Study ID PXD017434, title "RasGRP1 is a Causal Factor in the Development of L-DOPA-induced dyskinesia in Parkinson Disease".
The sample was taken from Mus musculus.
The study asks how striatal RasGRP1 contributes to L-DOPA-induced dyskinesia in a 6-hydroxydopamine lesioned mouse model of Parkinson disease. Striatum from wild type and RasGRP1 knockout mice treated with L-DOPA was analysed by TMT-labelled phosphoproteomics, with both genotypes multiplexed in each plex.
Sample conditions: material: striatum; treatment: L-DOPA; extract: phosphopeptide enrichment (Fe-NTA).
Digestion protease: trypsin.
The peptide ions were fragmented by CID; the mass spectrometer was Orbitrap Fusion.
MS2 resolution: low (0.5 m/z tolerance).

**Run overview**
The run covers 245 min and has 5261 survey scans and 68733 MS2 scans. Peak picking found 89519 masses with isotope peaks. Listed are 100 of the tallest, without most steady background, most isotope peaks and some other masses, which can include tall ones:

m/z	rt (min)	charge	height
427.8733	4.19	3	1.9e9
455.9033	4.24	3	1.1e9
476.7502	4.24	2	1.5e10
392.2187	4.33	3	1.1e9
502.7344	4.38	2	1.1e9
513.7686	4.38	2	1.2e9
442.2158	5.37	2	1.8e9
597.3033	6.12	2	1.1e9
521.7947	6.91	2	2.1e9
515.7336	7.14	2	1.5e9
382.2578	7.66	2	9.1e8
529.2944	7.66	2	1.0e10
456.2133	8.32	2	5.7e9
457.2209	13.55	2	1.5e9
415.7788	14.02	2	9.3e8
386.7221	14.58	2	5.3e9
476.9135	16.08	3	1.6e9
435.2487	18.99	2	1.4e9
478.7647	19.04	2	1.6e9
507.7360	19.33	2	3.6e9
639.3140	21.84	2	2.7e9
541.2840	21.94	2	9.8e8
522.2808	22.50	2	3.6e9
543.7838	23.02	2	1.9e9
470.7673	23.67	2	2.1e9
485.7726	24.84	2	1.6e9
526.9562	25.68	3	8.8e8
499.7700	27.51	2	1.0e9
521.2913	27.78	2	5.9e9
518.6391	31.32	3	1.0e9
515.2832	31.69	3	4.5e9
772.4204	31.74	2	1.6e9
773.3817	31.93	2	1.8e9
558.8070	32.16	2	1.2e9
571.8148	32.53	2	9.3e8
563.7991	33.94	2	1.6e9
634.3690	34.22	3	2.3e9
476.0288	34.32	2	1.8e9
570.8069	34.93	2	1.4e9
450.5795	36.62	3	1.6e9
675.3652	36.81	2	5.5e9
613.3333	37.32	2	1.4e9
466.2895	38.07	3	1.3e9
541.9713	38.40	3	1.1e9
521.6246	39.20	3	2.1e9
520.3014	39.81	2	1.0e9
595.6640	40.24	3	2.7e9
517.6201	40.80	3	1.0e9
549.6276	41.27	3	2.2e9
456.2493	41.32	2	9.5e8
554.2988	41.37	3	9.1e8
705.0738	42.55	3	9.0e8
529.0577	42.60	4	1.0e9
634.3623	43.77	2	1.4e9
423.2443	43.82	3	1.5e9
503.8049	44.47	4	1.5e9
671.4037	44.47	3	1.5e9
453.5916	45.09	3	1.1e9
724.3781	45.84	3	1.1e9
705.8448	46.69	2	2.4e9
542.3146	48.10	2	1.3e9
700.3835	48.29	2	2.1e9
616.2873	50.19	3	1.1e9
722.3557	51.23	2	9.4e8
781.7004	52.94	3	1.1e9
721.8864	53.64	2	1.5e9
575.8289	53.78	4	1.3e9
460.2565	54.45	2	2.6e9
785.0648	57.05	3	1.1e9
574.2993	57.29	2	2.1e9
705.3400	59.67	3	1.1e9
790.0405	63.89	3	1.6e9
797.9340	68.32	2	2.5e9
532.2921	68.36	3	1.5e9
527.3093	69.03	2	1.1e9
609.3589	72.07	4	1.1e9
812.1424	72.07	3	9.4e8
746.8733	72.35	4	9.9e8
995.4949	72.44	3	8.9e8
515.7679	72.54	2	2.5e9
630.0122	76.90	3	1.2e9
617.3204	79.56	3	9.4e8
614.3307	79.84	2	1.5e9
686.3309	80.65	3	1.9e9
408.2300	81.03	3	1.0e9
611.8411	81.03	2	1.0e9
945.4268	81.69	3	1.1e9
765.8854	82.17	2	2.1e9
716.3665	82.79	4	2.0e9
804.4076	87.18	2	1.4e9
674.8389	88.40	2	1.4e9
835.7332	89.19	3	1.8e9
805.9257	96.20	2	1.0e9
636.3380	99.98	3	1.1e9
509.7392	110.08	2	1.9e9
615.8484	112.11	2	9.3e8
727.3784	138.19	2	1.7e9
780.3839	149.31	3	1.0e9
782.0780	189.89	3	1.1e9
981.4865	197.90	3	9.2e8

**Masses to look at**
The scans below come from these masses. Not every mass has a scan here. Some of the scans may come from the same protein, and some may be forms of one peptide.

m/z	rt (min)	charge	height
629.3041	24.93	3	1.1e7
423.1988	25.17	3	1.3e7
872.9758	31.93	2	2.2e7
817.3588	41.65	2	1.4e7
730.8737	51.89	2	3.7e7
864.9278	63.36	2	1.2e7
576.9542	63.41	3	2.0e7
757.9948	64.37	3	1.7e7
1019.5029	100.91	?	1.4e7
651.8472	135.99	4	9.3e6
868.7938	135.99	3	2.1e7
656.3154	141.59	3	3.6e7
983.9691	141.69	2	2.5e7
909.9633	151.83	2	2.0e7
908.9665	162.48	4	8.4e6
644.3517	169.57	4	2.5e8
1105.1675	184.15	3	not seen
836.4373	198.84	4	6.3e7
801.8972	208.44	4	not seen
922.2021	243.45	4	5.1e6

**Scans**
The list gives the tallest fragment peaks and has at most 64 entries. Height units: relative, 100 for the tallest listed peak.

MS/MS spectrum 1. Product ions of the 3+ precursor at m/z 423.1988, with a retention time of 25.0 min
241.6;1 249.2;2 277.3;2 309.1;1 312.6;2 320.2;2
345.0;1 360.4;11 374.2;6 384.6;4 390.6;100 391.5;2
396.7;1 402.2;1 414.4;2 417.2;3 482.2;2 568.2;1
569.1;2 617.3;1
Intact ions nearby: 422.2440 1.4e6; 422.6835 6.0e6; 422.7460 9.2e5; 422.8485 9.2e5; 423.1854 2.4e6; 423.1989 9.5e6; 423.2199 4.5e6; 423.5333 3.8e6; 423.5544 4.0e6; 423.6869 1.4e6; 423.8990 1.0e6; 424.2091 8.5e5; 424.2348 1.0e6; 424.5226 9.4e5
Assignments: 482.2 -> y4 | 277.3 -> y5^2 +A | 312.6 -> y6^2 +A | 617.3 -> b4-98 | 384.6 -> b5-18^2 | 390.6 -> parent-98^3 | 417.2 -> parent-18^3
Top candidate: (+229.16)-S(+79.97)C(+57.02)SAAGLHR
Est. probability: 55%
Runners-up: (+229.16)-SC(+57.02)S(+79.97)AAGLHR - 45%
Localization is not certain.
From: 5'-AMP-activated protein kinase catalytic subunit alpha-2 (Prkaa2, Q8BRK8)

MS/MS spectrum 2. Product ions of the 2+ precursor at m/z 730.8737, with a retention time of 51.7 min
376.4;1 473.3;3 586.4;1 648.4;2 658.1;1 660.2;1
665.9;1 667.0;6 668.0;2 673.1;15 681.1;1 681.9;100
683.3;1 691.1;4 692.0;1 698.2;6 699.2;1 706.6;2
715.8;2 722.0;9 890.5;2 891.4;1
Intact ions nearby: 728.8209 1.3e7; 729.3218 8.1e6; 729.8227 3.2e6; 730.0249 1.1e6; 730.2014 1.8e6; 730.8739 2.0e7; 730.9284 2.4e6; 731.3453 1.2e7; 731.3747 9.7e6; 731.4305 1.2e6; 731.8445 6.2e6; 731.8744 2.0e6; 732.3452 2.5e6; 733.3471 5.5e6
Assignments: 890.5 -> y6 | 473.3 -> b3-98 | 586.4 -> b4-98 | 681.9 -> parent-98^2 | 722.0 -> parent-18^2 | 891.4 -> y6 13C
Top candidate: (+229.16)-S(+79.97)SSLESQGK(+229.16)
Est. probability: 40%
Runners-up: (+229.16)-SSS(+79.97)LESQGK(+229.16) - 30%; (+229.16)-SS(+79.97)SLESQGK(+229.16) - 30%
Localization is not certain.
From: FERM domain-containing protein 4A (Frmd4a, Q8BIE6)

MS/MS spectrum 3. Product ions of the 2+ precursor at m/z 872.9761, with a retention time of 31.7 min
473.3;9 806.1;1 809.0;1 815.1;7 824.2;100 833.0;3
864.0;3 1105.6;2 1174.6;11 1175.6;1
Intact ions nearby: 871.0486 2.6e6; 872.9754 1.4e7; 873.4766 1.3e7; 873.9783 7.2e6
Assignments: 1105.6 -> b7 | 1174.6 -> b8-98 | 473.3 -> y2 or b3-18 | 824.2 -> parent-98^2 | 864.0 -> parent-18^2 | 1175.6 -> b8-98 13C
Top candidate: (+229.16)-SSSAGK(+229.16)ES(+79.97)PK(+229.16)
Est. probability: 60%
Runners-up: none close
From: Cyclin-dependent kinase 14 (Cdk14, O35495), if the peptide is right

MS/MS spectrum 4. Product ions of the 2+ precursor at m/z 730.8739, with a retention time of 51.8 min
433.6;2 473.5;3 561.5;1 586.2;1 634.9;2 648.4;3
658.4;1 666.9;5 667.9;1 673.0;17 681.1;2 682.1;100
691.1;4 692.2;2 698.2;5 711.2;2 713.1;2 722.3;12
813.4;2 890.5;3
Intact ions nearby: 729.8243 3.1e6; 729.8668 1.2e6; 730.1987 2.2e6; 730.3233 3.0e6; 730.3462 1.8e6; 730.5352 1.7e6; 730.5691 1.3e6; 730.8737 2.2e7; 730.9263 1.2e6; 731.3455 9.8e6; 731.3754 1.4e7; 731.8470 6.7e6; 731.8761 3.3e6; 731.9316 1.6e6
Assignments: 648.4 -> y4 | 890.5 -> y6 +LE | 813.4 -> b5 | 473.5 -> b3-98 | 586.2 -> b4-98 | 682.1 -> parent-98^2
Top candidate: (+229.16)-S(+79.97)SSLESQGK(+229.16)
Est. probability: 35%
Runners-up: (+229.16)-SSS(+79.97)LESQGK(+229.16) - 35%; (+229.16)-SS(+79.97)SLESQGK(+229.16) - 25%
Localization is not certain.
From: FERM domain-containing protein 4A (Frmd4a, Q8BIE6)

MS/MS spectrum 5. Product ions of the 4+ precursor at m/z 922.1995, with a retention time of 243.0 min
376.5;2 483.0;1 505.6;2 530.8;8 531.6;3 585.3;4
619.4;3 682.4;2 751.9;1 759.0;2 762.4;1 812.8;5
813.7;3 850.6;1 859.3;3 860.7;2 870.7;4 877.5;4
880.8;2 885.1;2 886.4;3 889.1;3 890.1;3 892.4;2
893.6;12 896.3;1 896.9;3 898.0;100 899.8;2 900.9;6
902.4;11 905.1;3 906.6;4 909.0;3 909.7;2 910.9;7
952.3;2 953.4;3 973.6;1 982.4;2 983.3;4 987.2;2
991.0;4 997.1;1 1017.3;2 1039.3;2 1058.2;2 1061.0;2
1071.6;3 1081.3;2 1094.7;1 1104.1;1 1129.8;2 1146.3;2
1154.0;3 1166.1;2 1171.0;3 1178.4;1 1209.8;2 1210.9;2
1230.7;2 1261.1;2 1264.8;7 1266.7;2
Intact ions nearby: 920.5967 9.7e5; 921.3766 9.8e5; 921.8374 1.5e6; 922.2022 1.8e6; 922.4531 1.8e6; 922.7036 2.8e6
Assignments: none
Top candidate: no peptide assigned

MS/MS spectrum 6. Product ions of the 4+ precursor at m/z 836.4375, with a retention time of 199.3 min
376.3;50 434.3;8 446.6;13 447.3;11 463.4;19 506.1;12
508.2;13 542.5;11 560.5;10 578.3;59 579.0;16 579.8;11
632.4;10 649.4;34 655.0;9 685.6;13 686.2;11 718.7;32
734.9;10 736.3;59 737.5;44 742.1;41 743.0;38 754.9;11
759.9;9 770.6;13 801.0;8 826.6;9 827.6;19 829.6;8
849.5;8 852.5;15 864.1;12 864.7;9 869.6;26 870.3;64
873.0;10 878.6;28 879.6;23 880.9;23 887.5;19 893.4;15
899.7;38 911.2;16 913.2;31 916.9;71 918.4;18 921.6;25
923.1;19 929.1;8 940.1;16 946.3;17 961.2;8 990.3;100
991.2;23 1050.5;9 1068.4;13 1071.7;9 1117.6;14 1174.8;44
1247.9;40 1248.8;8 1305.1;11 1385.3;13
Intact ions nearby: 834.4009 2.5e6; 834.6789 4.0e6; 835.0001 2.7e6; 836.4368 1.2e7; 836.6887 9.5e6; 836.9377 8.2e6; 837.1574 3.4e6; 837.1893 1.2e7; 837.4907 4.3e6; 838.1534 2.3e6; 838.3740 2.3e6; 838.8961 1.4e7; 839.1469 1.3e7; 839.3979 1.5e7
Assignments: none
Top candidate: unknown

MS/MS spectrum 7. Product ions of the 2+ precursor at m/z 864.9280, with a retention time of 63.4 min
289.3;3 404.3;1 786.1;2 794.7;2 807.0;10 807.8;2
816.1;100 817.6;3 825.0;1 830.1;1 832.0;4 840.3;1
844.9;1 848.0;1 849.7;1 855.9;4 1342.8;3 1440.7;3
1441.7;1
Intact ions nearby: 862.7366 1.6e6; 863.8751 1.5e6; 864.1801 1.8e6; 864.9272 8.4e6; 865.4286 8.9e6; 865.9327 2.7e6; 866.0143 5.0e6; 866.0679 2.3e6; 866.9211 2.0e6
Assignments: 289.3 -> y2 +NR | 404.3 -> y3 +D | 1440.7 -> b11 | 1342.8 -> b11-98 | 816.1 -> parent-98^2 | 855.9 -> parent-18^2 | 1441.7 -> b11 13C
Top candidate: (+229.16)-RSSVSGIS(+79.97)LEDNR
Est. probability: 20%
Runners-up: (+229.16)-RSSVS(+79.97)GISLEDNR - 15%; (+229.16)-RSS(+79.97)VSGISLEDNR - 10%; (+229.16)-RS(+79.97)SVSGISLEDNR - 10%
Localization is not certain.
From: PDZ and LIM domain protein 4 (Pdlim4, P70271), if the peptide is right

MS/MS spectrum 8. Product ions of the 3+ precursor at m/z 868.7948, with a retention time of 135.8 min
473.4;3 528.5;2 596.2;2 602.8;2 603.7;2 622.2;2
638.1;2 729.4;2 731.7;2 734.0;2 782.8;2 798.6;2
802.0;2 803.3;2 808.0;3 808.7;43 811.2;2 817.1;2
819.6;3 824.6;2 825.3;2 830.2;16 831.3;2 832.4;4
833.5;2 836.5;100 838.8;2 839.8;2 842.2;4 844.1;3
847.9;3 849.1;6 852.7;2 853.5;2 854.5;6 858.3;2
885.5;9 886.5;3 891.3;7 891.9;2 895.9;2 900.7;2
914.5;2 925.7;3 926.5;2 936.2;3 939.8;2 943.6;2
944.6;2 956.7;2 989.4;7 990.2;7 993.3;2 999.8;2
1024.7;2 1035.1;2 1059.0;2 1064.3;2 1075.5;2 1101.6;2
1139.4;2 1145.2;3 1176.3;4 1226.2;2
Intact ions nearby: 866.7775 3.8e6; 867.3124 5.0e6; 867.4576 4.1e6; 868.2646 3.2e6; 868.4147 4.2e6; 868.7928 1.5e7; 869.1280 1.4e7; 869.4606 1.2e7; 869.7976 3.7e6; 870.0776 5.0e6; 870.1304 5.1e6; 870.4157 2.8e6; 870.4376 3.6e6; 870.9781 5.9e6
Assignments: 885.5 -> y6 | 808.7 -> y10^2 | 989.4 -> b6 | 1024.7 -> y14-98^2 | 891.3 -> b6-98 | 836.5 -> parent-98^3 | 886.5 -> y6 13C
Top candidate: (+229.16)-TQS(+79.97)TFDPFEK(+229.16)PANQVK(+229.16)
Est. probability: 70%
Runners-up: (+229.16)-T(+79.97)QSTFDPFEK(+229.16)PANQVK(+229.16) - 15%; (+229.16)-TQST(+79.97)FDPFEK(+229.16)PANQVK(+229.16) - 15%
Localization is not certain.
From: Cyclin-dependent kinase 14 (Cdk14, O35495)

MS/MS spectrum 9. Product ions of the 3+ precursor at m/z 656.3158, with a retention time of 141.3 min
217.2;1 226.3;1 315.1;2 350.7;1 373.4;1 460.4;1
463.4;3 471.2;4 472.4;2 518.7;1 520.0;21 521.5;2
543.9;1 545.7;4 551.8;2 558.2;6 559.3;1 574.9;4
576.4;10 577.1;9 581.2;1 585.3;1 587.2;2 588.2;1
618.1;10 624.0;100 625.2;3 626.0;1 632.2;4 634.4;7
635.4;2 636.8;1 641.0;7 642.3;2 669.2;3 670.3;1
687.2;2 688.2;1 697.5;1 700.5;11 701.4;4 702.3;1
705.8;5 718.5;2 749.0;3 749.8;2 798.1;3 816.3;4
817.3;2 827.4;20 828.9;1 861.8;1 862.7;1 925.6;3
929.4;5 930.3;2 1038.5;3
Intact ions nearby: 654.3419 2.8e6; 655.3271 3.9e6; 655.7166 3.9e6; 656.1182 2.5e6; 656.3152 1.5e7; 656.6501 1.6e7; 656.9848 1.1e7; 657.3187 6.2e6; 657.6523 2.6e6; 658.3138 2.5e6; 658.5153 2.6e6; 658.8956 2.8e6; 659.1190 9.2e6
Assignments: 315.1 -> y2 +S(+79.97)E | 471.2 -> y3 +R | 558.2 -> y4 +S | 816.3 -> y6 +EE | 929.4 -> y7 +L | 634.4 -> y10^2 +PQI | 700.5 -> b4 | 925.6 -> b6 +PQ | 1038.5 -> b7 +I | 520.0 -> b7^2 | 576.4 -> b8^2 +L | 641.0 -> b9^2 +E | 749.0 -> b11^2 +ES | 827.4 -> b12^2 +R | 217.2 -> y2-98 | 669.2 -> y5-18 | 624.0 -> parent-98^3 | 559.3 -> y4 13C | 670.3 -> y5-18 13C | 701.4 -> b4 13C | 817.3 -> y6 13C | 930.3 -> y7 13C
Top candidate: (+229.16)-DQNLPQILEESRS(+79.97)E
Est. probability: 98%
Runners-up: none close
From: Contactin-associated protein 1 (Cntnap1, O54991)

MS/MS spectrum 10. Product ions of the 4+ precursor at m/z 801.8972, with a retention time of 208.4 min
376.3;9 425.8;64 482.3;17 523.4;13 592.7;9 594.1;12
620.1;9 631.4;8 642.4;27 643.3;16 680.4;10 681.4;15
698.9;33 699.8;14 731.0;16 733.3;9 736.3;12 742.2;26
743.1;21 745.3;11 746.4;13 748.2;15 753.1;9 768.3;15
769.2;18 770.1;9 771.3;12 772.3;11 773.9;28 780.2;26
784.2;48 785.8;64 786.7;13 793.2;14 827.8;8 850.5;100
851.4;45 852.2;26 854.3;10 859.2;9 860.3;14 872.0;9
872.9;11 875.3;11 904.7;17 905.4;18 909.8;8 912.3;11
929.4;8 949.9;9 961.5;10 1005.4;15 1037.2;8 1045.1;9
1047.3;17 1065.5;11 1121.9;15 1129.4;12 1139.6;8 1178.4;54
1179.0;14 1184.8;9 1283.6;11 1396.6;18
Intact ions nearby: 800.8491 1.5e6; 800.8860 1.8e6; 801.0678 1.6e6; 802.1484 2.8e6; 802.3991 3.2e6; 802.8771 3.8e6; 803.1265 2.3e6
Assignments: 376.3 -> y1 +K(+229.16) | 523.4 -> y2 +F | 850.5 -> y5 +PDD | 425.8 -> y5^2 | 731.0 -> y11^2 | 905.4 -> y14^2 +STC(+57.02) | 961.5 -> y15^2 +L | 1283.6 -> b9 | 1396.6 -> b10 +L | 698.9 -> b10^2 | 793.2 -> b12^2 +ST | 1121.9 -> b18^2 | 1178.4 -> b19^2 +I | 784.2 -> b12-18^2 | 642.4 -> b4-98 or b9^2 | 872.9 -> b13^2 or b14-98^2 | 851.4 -> y5 13C
Top candidate: (+229.16)-TIS(+79.97)EDSIEVLSTC(+57.02)PSEALIPDDFK(+229.16)
Est. probability: 40%
Runners-up: (+229.16)-TISEDS(+79.97)IEVLSTC(+57.02)PSEALIPDDFK(+229.16) - 40%; (+229.16)-T(+79.97)ISEDSIEVLSTC(+57.02)PSEALIPDDFK(+229.16) - 10%
Localization is not certain.
From: Guanine nucleotide exchange protein SMCR8 (Smcr8, Q3UMB5)

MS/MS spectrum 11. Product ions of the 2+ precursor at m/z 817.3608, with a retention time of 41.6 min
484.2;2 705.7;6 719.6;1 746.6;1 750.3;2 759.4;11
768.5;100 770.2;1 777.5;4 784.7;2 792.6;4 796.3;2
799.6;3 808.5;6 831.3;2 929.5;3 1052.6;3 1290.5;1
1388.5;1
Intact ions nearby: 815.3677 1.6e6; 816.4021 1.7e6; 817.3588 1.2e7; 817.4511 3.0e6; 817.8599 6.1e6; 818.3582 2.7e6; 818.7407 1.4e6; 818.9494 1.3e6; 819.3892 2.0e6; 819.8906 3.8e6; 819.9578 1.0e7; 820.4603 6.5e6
Assignments: 705.7 -> y7 | 1052.6 -> y10 +TMD | 929.5 -> b6 | 484.2 -> b3-98 | 796.3 -> b5-18 | 831.3 -> b6-98 | 1290.5 -> b11-98 | 768.5 -> parent-98^2 | 808.5 -> parent-18^2
Top candidate: (+229.16)-QGS(+79.97)TMDGTTAEAR
Est. probability: 60%
Runners-up: none close
From: 3-phosphoinositide-dependent protein kinase 1 (Pdpk1, Q9Z2A0), if the peptide is right

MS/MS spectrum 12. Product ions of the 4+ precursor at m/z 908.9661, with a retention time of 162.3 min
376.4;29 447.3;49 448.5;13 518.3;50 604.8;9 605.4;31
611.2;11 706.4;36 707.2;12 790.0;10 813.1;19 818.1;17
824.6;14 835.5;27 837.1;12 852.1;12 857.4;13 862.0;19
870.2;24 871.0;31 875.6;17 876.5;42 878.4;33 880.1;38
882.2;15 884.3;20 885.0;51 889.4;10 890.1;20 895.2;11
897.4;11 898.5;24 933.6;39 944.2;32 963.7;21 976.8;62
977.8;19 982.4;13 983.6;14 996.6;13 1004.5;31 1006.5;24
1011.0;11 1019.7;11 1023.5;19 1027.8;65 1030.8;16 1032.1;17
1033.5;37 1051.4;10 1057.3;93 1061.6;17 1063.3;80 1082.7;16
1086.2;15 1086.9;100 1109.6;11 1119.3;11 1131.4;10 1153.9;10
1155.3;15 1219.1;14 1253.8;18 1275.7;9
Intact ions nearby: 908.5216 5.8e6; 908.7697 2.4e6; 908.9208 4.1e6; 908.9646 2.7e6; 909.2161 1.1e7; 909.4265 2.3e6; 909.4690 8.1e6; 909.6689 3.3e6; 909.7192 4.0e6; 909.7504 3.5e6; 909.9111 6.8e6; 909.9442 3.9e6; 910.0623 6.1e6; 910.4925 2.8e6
Assignments: 376.4 -> y1 +K(+229.16) | 447.3 -> y2 +A | 518.3 -> y3 +A | 605.4 -> y4 +S | 706.4 -> y5 +T | 835.5 -> y6 +E | 982.4 -> y7 +F | 870.2 -> b10^2 | 1119.3 -> b15^2 | 813.1 -> b18^3 +AGA | 933.6 -> b21^3 +SQF | 976.8 -> b22^3 +E | 1086.9 -> b26^3 | 944.2 -> b22-98^3
Top candidate: (+229.16)-DQK(+229.16)LS(+79.97)ELDDRADALQAGASQFETSAAK(+229.16)
Est. probability: 50%
Runners-up: (+229.16)-DQK(+229.16)LSELDDRADALQAGAS(+79.97)QFETSAAK(+229.16) - 40%
Localization is not certain.
From: Vesicle-associated membrane protein 2 (Vamp2, P63044) (or a close relative)

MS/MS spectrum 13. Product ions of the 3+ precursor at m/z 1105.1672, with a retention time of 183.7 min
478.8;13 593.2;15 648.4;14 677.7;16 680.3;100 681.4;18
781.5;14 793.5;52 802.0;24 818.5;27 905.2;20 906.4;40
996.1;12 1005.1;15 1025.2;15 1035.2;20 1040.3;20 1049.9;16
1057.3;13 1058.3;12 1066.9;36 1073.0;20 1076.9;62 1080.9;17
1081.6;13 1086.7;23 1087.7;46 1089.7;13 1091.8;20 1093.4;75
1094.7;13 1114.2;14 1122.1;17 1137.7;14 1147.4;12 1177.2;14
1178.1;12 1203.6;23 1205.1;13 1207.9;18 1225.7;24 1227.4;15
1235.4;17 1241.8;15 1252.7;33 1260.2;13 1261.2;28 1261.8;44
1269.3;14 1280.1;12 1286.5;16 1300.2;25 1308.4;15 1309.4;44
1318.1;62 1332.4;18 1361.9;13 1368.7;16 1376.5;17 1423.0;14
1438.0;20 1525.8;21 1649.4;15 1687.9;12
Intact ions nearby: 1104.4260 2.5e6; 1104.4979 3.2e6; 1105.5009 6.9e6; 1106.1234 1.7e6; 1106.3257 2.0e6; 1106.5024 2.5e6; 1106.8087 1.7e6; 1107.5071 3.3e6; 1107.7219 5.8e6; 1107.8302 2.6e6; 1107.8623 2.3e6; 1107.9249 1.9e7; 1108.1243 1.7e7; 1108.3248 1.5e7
Assignments: 593.2 -> y5 | 680.3 -> y6 +S | 793.5 -> y7 +L | 906.4 -> y8 +L | 1205.1 -> y22^2 | 818.5 -> b6 | 1093.4 -> b9 +SST | 1025.2 -> b18^2 | 1089.7 -> b19^2 +E | 1147.4 -> b20^2 +D | 1261.2 -> b22^2 +DL | 1318.1 -> b23^2 +L | 681.4 -> y6 13C
Top candidate: (+229.16)-LSTSSLSSTGSSSLLEDS(+79.97)EDDLLSDSESR
Est. probability: 25%
Runners-up: (+229.16)-LSTSSLSSTGSSS(+79.97)LLEDSEDDLLSDSESR - 15%; (+229.16)-LSTSSLSSTGSS(+79.97)SLLEDSEDDLLSDSESR - 15%; (+229.16)-LSTSSLSSTGS(+79.97)SSLLEDSEDDLLSDSESR - 10%
Localization is not certain.
From: Inositol-trisphosphate 3-kinase A (Itpka, Q8R071), if the peptide is right

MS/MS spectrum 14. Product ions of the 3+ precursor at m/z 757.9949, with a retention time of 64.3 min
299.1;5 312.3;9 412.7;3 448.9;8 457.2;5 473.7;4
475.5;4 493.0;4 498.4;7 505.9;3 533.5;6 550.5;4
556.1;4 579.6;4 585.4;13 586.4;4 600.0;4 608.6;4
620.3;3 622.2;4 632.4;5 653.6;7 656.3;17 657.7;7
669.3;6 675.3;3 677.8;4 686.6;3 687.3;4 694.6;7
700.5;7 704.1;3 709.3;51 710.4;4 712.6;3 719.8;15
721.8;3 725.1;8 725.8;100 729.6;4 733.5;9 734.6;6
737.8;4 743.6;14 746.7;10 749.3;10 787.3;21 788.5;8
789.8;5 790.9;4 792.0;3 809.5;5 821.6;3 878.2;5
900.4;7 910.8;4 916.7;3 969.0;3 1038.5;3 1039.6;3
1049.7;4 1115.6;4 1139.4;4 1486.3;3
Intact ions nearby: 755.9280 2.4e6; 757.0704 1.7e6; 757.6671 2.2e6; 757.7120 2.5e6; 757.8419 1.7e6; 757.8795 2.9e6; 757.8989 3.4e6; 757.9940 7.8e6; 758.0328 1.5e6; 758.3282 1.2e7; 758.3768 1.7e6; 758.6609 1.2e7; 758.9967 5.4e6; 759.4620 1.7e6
Assignments: 312.3 -> y2 +HR | 498.4 -> y4 +GE | 585.4 -> y5 +S | 656.3 -> y6 +A | 787.3 -> y7 +M | 900.4 -> y8 +L | 1115.6 -> y10 +SQ | 448.9 -> b7^2 | 743.6 -> b12^2 | 1049.7 -> b18^2 | 694.6 -> b12-98^2 | 725.8 -> parent-98^3 | 586.4 -> y5 13C | 788.5 -> y7 13C
Top candidate: (+229.16)-S(+79.97)GPSGNSC(+57.02)TSQLMASGEHR
Est. probability: 45%
Runners-up: (+229.16)-SGPS(+79.97)GNSC(+57.02)TSQLMASGEHR - 35%; (+229.16)-SGPSGNS(+79.97)C(+57.02)TSQLMASGEHR - 15%
Localization is not certain.
From: Phosphatidylinositol 4-phosphate 5-kinase type-1 alpha (Pip5k1a, P70182)

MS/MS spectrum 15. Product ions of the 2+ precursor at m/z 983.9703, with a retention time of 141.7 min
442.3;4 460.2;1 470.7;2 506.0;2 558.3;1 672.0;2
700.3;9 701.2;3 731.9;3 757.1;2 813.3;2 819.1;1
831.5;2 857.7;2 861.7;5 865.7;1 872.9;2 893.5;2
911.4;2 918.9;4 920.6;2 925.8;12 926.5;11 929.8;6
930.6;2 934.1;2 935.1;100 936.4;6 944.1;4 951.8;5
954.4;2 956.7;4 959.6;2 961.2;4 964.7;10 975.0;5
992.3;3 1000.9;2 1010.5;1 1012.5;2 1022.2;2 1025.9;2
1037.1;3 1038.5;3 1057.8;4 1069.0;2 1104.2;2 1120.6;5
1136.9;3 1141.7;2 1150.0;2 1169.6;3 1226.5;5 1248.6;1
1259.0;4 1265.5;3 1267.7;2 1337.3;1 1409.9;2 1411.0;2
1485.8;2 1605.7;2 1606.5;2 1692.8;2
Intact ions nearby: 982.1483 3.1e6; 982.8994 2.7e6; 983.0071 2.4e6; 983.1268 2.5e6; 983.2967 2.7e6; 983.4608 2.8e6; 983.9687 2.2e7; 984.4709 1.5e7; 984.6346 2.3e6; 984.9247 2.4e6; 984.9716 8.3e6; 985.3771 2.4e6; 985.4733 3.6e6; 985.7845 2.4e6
The same neutral mass as scan 9, in a different charge state and at about the same time. Shared peaks include that scan's b4, b6 and b7.
Assignments: 700.3 -> b4 | 925.8 -> b6 +PQ | 1038.5 -> b7 +I | 1409.9 -> b10 +LEE | 831.5 -> y7-98 | 1169.6 -> y10-98 | 861.7 -> b13-98^2 | 935.1 -> parent-98^2 | 975.0 -> parent-18^2 | 701.2 -> b4 13C | 1411.0 -> b10 13C
Top candidate: (+229.16)-DQNLPQILEESRS(+79.97)E
Est. probability: 55%
Runners-up: (+229.16)-DQNLPQILEES(+79.97)RSE - 35%
Localization is not certain.
From: Contactin-associated protein 1 (Cntnap1, O54991)

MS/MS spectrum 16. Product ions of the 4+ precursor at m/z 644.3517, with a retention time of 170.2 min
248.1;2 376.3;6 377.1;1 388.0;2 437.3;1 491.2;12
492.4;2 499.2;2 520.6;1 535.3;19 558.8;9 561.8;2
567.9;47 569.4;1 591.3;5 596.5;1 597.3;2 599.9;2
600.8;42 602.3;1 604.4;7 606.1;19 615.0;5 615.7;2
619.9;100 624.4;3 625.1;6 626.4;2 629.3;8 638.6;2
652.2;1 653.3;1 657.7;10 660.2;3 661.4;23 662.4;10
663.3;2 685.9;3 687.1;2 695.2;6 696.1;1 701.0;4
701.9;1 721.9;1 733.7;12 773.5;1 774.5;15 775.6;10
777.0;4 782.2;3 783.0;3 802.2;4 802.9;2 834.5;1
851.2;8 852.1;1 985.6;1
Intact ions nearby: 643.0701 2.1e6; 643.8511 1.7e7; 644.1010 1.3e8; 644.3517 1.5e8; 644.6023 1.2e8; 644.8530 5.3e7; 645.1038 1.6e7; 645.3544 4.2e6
Assignments: none
Top candidate: unidentified

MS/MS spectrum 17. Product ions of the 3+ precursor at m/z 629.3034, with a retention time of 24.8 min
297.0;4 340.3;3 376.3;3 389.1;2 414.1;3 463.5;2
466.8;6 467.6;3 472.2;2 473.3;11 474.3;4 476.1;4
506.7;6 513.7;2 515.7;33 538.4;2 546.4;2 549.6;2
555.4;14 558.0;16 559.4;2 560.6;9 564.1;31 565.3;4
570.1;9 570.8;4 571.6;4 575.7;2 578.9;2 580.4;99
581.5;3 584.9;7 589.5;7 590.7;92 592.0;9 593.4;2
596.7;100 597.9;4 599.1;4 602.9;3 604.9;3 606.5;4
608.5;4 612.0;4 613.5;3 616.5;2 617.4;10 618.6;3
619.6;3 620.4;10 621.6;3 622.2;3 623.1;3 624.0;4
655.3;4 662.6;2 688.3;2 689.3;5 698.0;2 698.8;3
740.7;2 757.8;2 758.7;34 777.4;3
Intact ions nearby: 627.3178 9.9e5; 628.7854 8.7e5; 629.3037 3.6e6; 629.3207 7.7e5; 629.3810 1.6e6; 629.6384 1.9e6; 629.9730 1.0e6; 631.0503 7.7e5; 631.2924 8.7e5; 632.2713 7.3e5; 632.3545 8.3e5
Assignments: 560.6 -> y3 +SPK(+229.16) | 758.7 -> y5 +PT | 555.4 -> y8^2 +PSS(+79.97) | 515.7 -> b7-98^2 | 596.7 -> parent-98^3
Top candidate: (+229.16)-RHSS(+79.97)PSS(+79.97)PTSPK(+229.16)
Est. probability: 60%
Runners-up: (+229.16)-RHS(+79.97)SPSS(+79.97)PTSPK(+229.16) - 25%; (+229.16)-RHSS(+79.97)PS(+79.97)SPTSPK(+229.16) - 10%
Localization is not certain.
From: Cyclin-dependent kinase 14 (Cdk14, O35495)

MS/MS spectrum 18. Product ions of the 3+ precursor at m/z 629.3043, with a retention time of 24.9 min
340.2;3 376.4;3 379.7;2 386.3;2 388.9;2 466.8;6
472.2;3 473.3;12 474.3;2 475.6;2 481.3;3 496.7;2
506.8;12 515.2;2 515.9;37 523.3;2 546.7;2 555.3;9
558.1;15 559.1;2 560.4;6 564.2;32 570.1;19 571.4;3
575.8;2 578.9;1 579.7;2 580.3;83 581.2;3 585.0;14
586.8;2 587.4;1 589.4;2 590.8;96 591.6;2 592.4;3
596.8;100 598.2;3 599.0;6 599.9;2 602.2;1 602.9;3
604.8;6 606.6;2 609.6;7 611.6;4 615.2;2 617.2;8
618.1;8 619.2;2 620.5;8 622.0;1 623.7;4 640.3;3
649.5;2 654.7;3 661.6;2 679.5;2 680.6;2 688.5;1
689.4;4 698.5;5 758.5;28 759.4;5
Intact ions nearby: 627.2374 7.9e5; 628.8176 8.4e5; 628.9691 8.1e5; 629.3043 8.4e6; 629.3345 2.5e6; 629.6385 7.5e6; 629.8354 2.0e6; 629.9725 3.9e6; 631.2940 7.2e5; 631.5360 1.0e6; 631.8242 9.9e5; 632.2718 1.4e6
Assignments: 473.3 -> y2 +PK(+229.16) | 560.4 -> y3 +S | 758.5 -> y5 +PT | 506.8 -> y7^2 +SS(+79.97) | 555.3 -> y8^2 +P | 386.3 -> b1 +(+229.16)-R | 515.9 -> b7-98^2 | 564.2 -> b8-98^2 | 596.8 -> parent-98^3 | 474.3 -> y2 13C
Top candidate: (+229.16)-RHSS(+79.97)PSS(+79.97)PTSPK(+229.16)
Est. probability: 65%
Runners-up: (+229.16)-RHS(+79.97)SPSS(+79.97)PTSPK(+229.16) - 20%; (+229.16)-RHSS(+79.97)PS(+79.97)SPTSPK(+229.16) - 5%
Localization is not certain.
From: Cyclin-dependent kinase 14 (Cdk14, O35495)

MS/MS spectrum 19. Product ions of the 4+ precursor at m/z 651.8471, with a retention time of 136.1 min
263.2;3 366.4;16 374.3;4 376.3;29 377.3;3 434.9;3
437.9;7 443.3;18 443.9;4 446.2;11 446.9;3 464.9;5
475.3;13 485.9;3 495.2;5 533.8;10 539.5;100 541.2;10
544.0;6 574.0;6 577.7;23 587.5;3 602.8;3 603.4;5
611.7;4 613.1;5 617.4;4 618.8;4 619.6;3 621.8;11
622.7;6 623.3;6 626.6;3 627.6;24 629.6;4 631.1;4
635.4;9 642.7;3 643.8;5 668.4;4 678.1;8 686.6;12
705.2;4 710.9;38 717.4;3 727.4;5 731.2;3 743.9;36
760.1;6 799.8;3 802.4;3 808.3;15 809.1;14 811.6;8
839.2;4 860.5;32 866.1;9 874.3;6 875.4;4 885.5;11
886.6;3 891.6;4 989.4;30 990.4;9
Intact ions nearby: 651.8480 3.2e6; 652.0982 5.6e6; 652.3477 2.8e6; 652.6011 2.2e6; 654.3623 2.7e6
Assignments: 376.3 -> y1 +K(+229.16) | 475.3 -> y2 +V | 603.4 -> y3 +Q | 717.4 -> y4 +N | 885.5 -> y6 +PA | 443.3 -> y6^2 | 621.8 -> y7^2 +K(+229.16) | 686.6 -> y8^2 +E | 760.1 -> y9^2 +F | 808.3 -> y10^2 +P | 539.5 -> y10^3 | 866.1 -> y11^2 +D | 577.7 -> y11^3 | 727.4 -> b4 | 874.3 -> b5 +F | 989.4 -> b6 +D | 860.5 -> b10^2 | 891.6 -> b6-98 | 811.6 -> b10-98^2 | 627.6 -> parent-98^4 | 377.3 -> y1 13C | 875.4 -> b5 13C | 886.6 -> y6 13C | 990.4 -> b6 13C
Top candidate: (+229.16)-TQS(+79.97)TFDPFEK(+229.16)PANQVK(+229.16)
Est. probability: 60%
Runners-up: (+229.16)-T(+79.97)QSTFDPFEK(+229.16)PANQVK(+229.16) - 25%; (+229.16)-TQST(+79.97)FDPFEK(+229.16)PANQVK(+229.16) - 15%
Localization is not certain.
From: Cyclin-dependent kinase 14 (Cdk14, O35495)

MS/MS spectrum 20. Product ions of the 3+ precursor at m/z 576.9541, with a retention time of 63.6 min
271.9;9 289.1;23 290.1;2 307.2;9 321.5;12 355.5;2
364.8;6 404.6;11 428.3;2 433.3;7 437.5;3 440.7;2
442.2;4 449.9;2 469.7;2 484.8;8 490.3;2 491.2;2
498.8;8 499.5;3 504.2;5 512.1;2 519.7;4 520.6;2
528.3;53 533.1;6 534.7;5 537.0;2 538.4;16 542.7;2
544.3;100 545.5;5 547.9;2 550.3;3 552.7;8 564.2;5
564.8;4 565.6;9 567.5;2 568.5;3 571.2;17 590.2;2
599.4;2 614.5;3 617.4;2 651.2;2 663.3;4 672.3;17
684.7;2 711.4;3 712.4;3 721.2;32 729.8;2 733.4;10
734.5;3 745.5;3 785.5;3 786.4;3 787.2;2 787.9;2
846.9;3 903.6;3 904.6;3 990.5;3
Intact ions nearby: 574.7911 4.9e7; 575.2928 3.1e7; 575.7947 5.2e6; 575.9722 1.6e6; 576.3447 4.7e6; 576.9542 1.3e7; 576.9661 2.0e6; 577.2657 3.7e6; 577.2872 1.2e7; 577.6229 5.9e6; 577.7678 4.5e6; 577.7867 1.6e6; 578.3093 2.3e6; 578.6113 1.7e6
Assignments: 289.1 -> y2 +NR | 533.1 -> y4 +ED | 733.4 -> y6 +SL | 903.6 -> y8 +GI | 990.5 -> y9 +S | 672.3 -> y12^2 +SS(+79.97)V | 498.8 -> b7^2 | 721.2 -> b11^2 | 271.9 -> b3-98^2 | 321.5 -> b4-98^2 | 364.8 -> b5-98^2 | 785.5 -> b6-98 | 614.5 -> b10-98^2 | 544.3 -> parent-98^3 | 571.2 -> parent-18^3 | 734.5 -> y6 13C
Top candidate: (+229.16)-RSS(+79.97)VSGISLEDNR
Est. probability: 65%
Runners-up: (+229.16)-RS(+79.97)SVSGISLEDNR - 25%
Localization is not certain.
From: PDZ and LIM domain protein 4 (Pdlim4, P70271)

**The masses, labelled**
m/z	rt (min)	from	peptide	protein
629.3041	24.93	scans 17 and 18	(+229.16)-RHSS(+79.97)PSS(+79.97)PTSPK(+229.16) (site uncertain)	Cdk14
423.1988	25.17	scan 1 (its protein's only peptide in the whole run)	(+229.16)-S(+79.97)C(+57.02)SAAGLHR (site uncertain)	Prkaa2 (rests on one peptide)
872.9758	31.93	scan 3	(+229.16)-SSSAGK(+229.16)ES(+79.97)PK(+229.16) (uncertain)	Cdk14, if the peptide is right
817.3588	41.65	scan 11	(+229.16)-QGS(+79.97)TMDGTTAEAR (uncertain)	Pdpk1, if the peptide is right
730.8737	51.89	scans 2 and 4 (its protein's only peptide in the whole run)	(+229.16)-S(+79.97)SSLESQGK(+229.16) (site uncertain)	Frmd4a (rests on one peptide)
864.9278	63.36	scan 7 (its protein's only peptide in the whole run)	(+229.16)-RSSVSGIS(+79.97)LEDNR (only a guess)	Pdlim4, if the peptide is right (rests on one peptide)
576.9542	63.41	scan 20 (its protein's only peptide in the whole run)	(+229.16)-RSS(+79.97)VSGISLEDNR (site uncertain)	Pdlim4 (rests on one peptide)
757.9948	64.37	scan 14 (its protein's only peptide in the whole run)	(+229.16)-S(+79.97)GPSGNSC(+57.02)TSQLMASGEHR (site uncertain)	Pip5k1a (rests on one peptide)
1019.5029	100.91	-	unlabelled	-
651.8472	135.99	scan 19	(+229.16)-TQS(+79.97)TFDPFEK(+229.16)PANQVK(+229.16) (site uncertain)	Cdk14
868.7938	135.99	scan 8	(+229.16)-TQS(+79.97)TFDPFEK(+229.16)PANQVK(+229.16) (site uncertain)	Cdk14
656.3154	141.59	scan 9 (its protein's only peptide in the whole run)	(+229.16)-DQNLPQILEESRS(+79.97)E	Cntnap1 (rests on one peptide)
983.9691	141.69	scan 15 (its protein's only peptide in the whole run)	(+229.16)-DQNLPQILEESRS(+79.97)E (site uncertain)	Cntnap1 (rests on one peptide)
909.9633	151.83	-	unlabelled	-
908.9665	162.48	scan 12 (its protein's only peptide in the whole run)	(+229.16)-DQK(+229.16)LS(+79.97)ELDDRADALQAGASQFETSAAK(+229.16) (site uncertain)	Vamp2 (or a close relative) (rests on one peptide)
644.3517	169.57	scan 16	unlabelled	-
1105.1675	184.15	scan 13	(+229.16)-LSTSSLSSTGSSSLLEDS(+79.97)EDDLLSDSESR (only a guess)	Itpka, if the peptide is right
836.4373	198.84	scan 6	unlabelled	-
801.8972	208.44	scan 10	(+229.16)-TIS(+79.97)EDSIEVLSTC(+57.02)PSEALIPDDFK(+229.16) (site uncertain)	Smcr8
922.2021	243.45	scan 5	unlabelled	-

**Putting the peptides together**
- Scans 8, 17, 18 and 19: 2 peptides of Cyclin-dependent kinase 14 (Cdk14, O35495). These scans cover residues 76-91 and 117-128 of its 469 residues. Scan 3 may belong here too.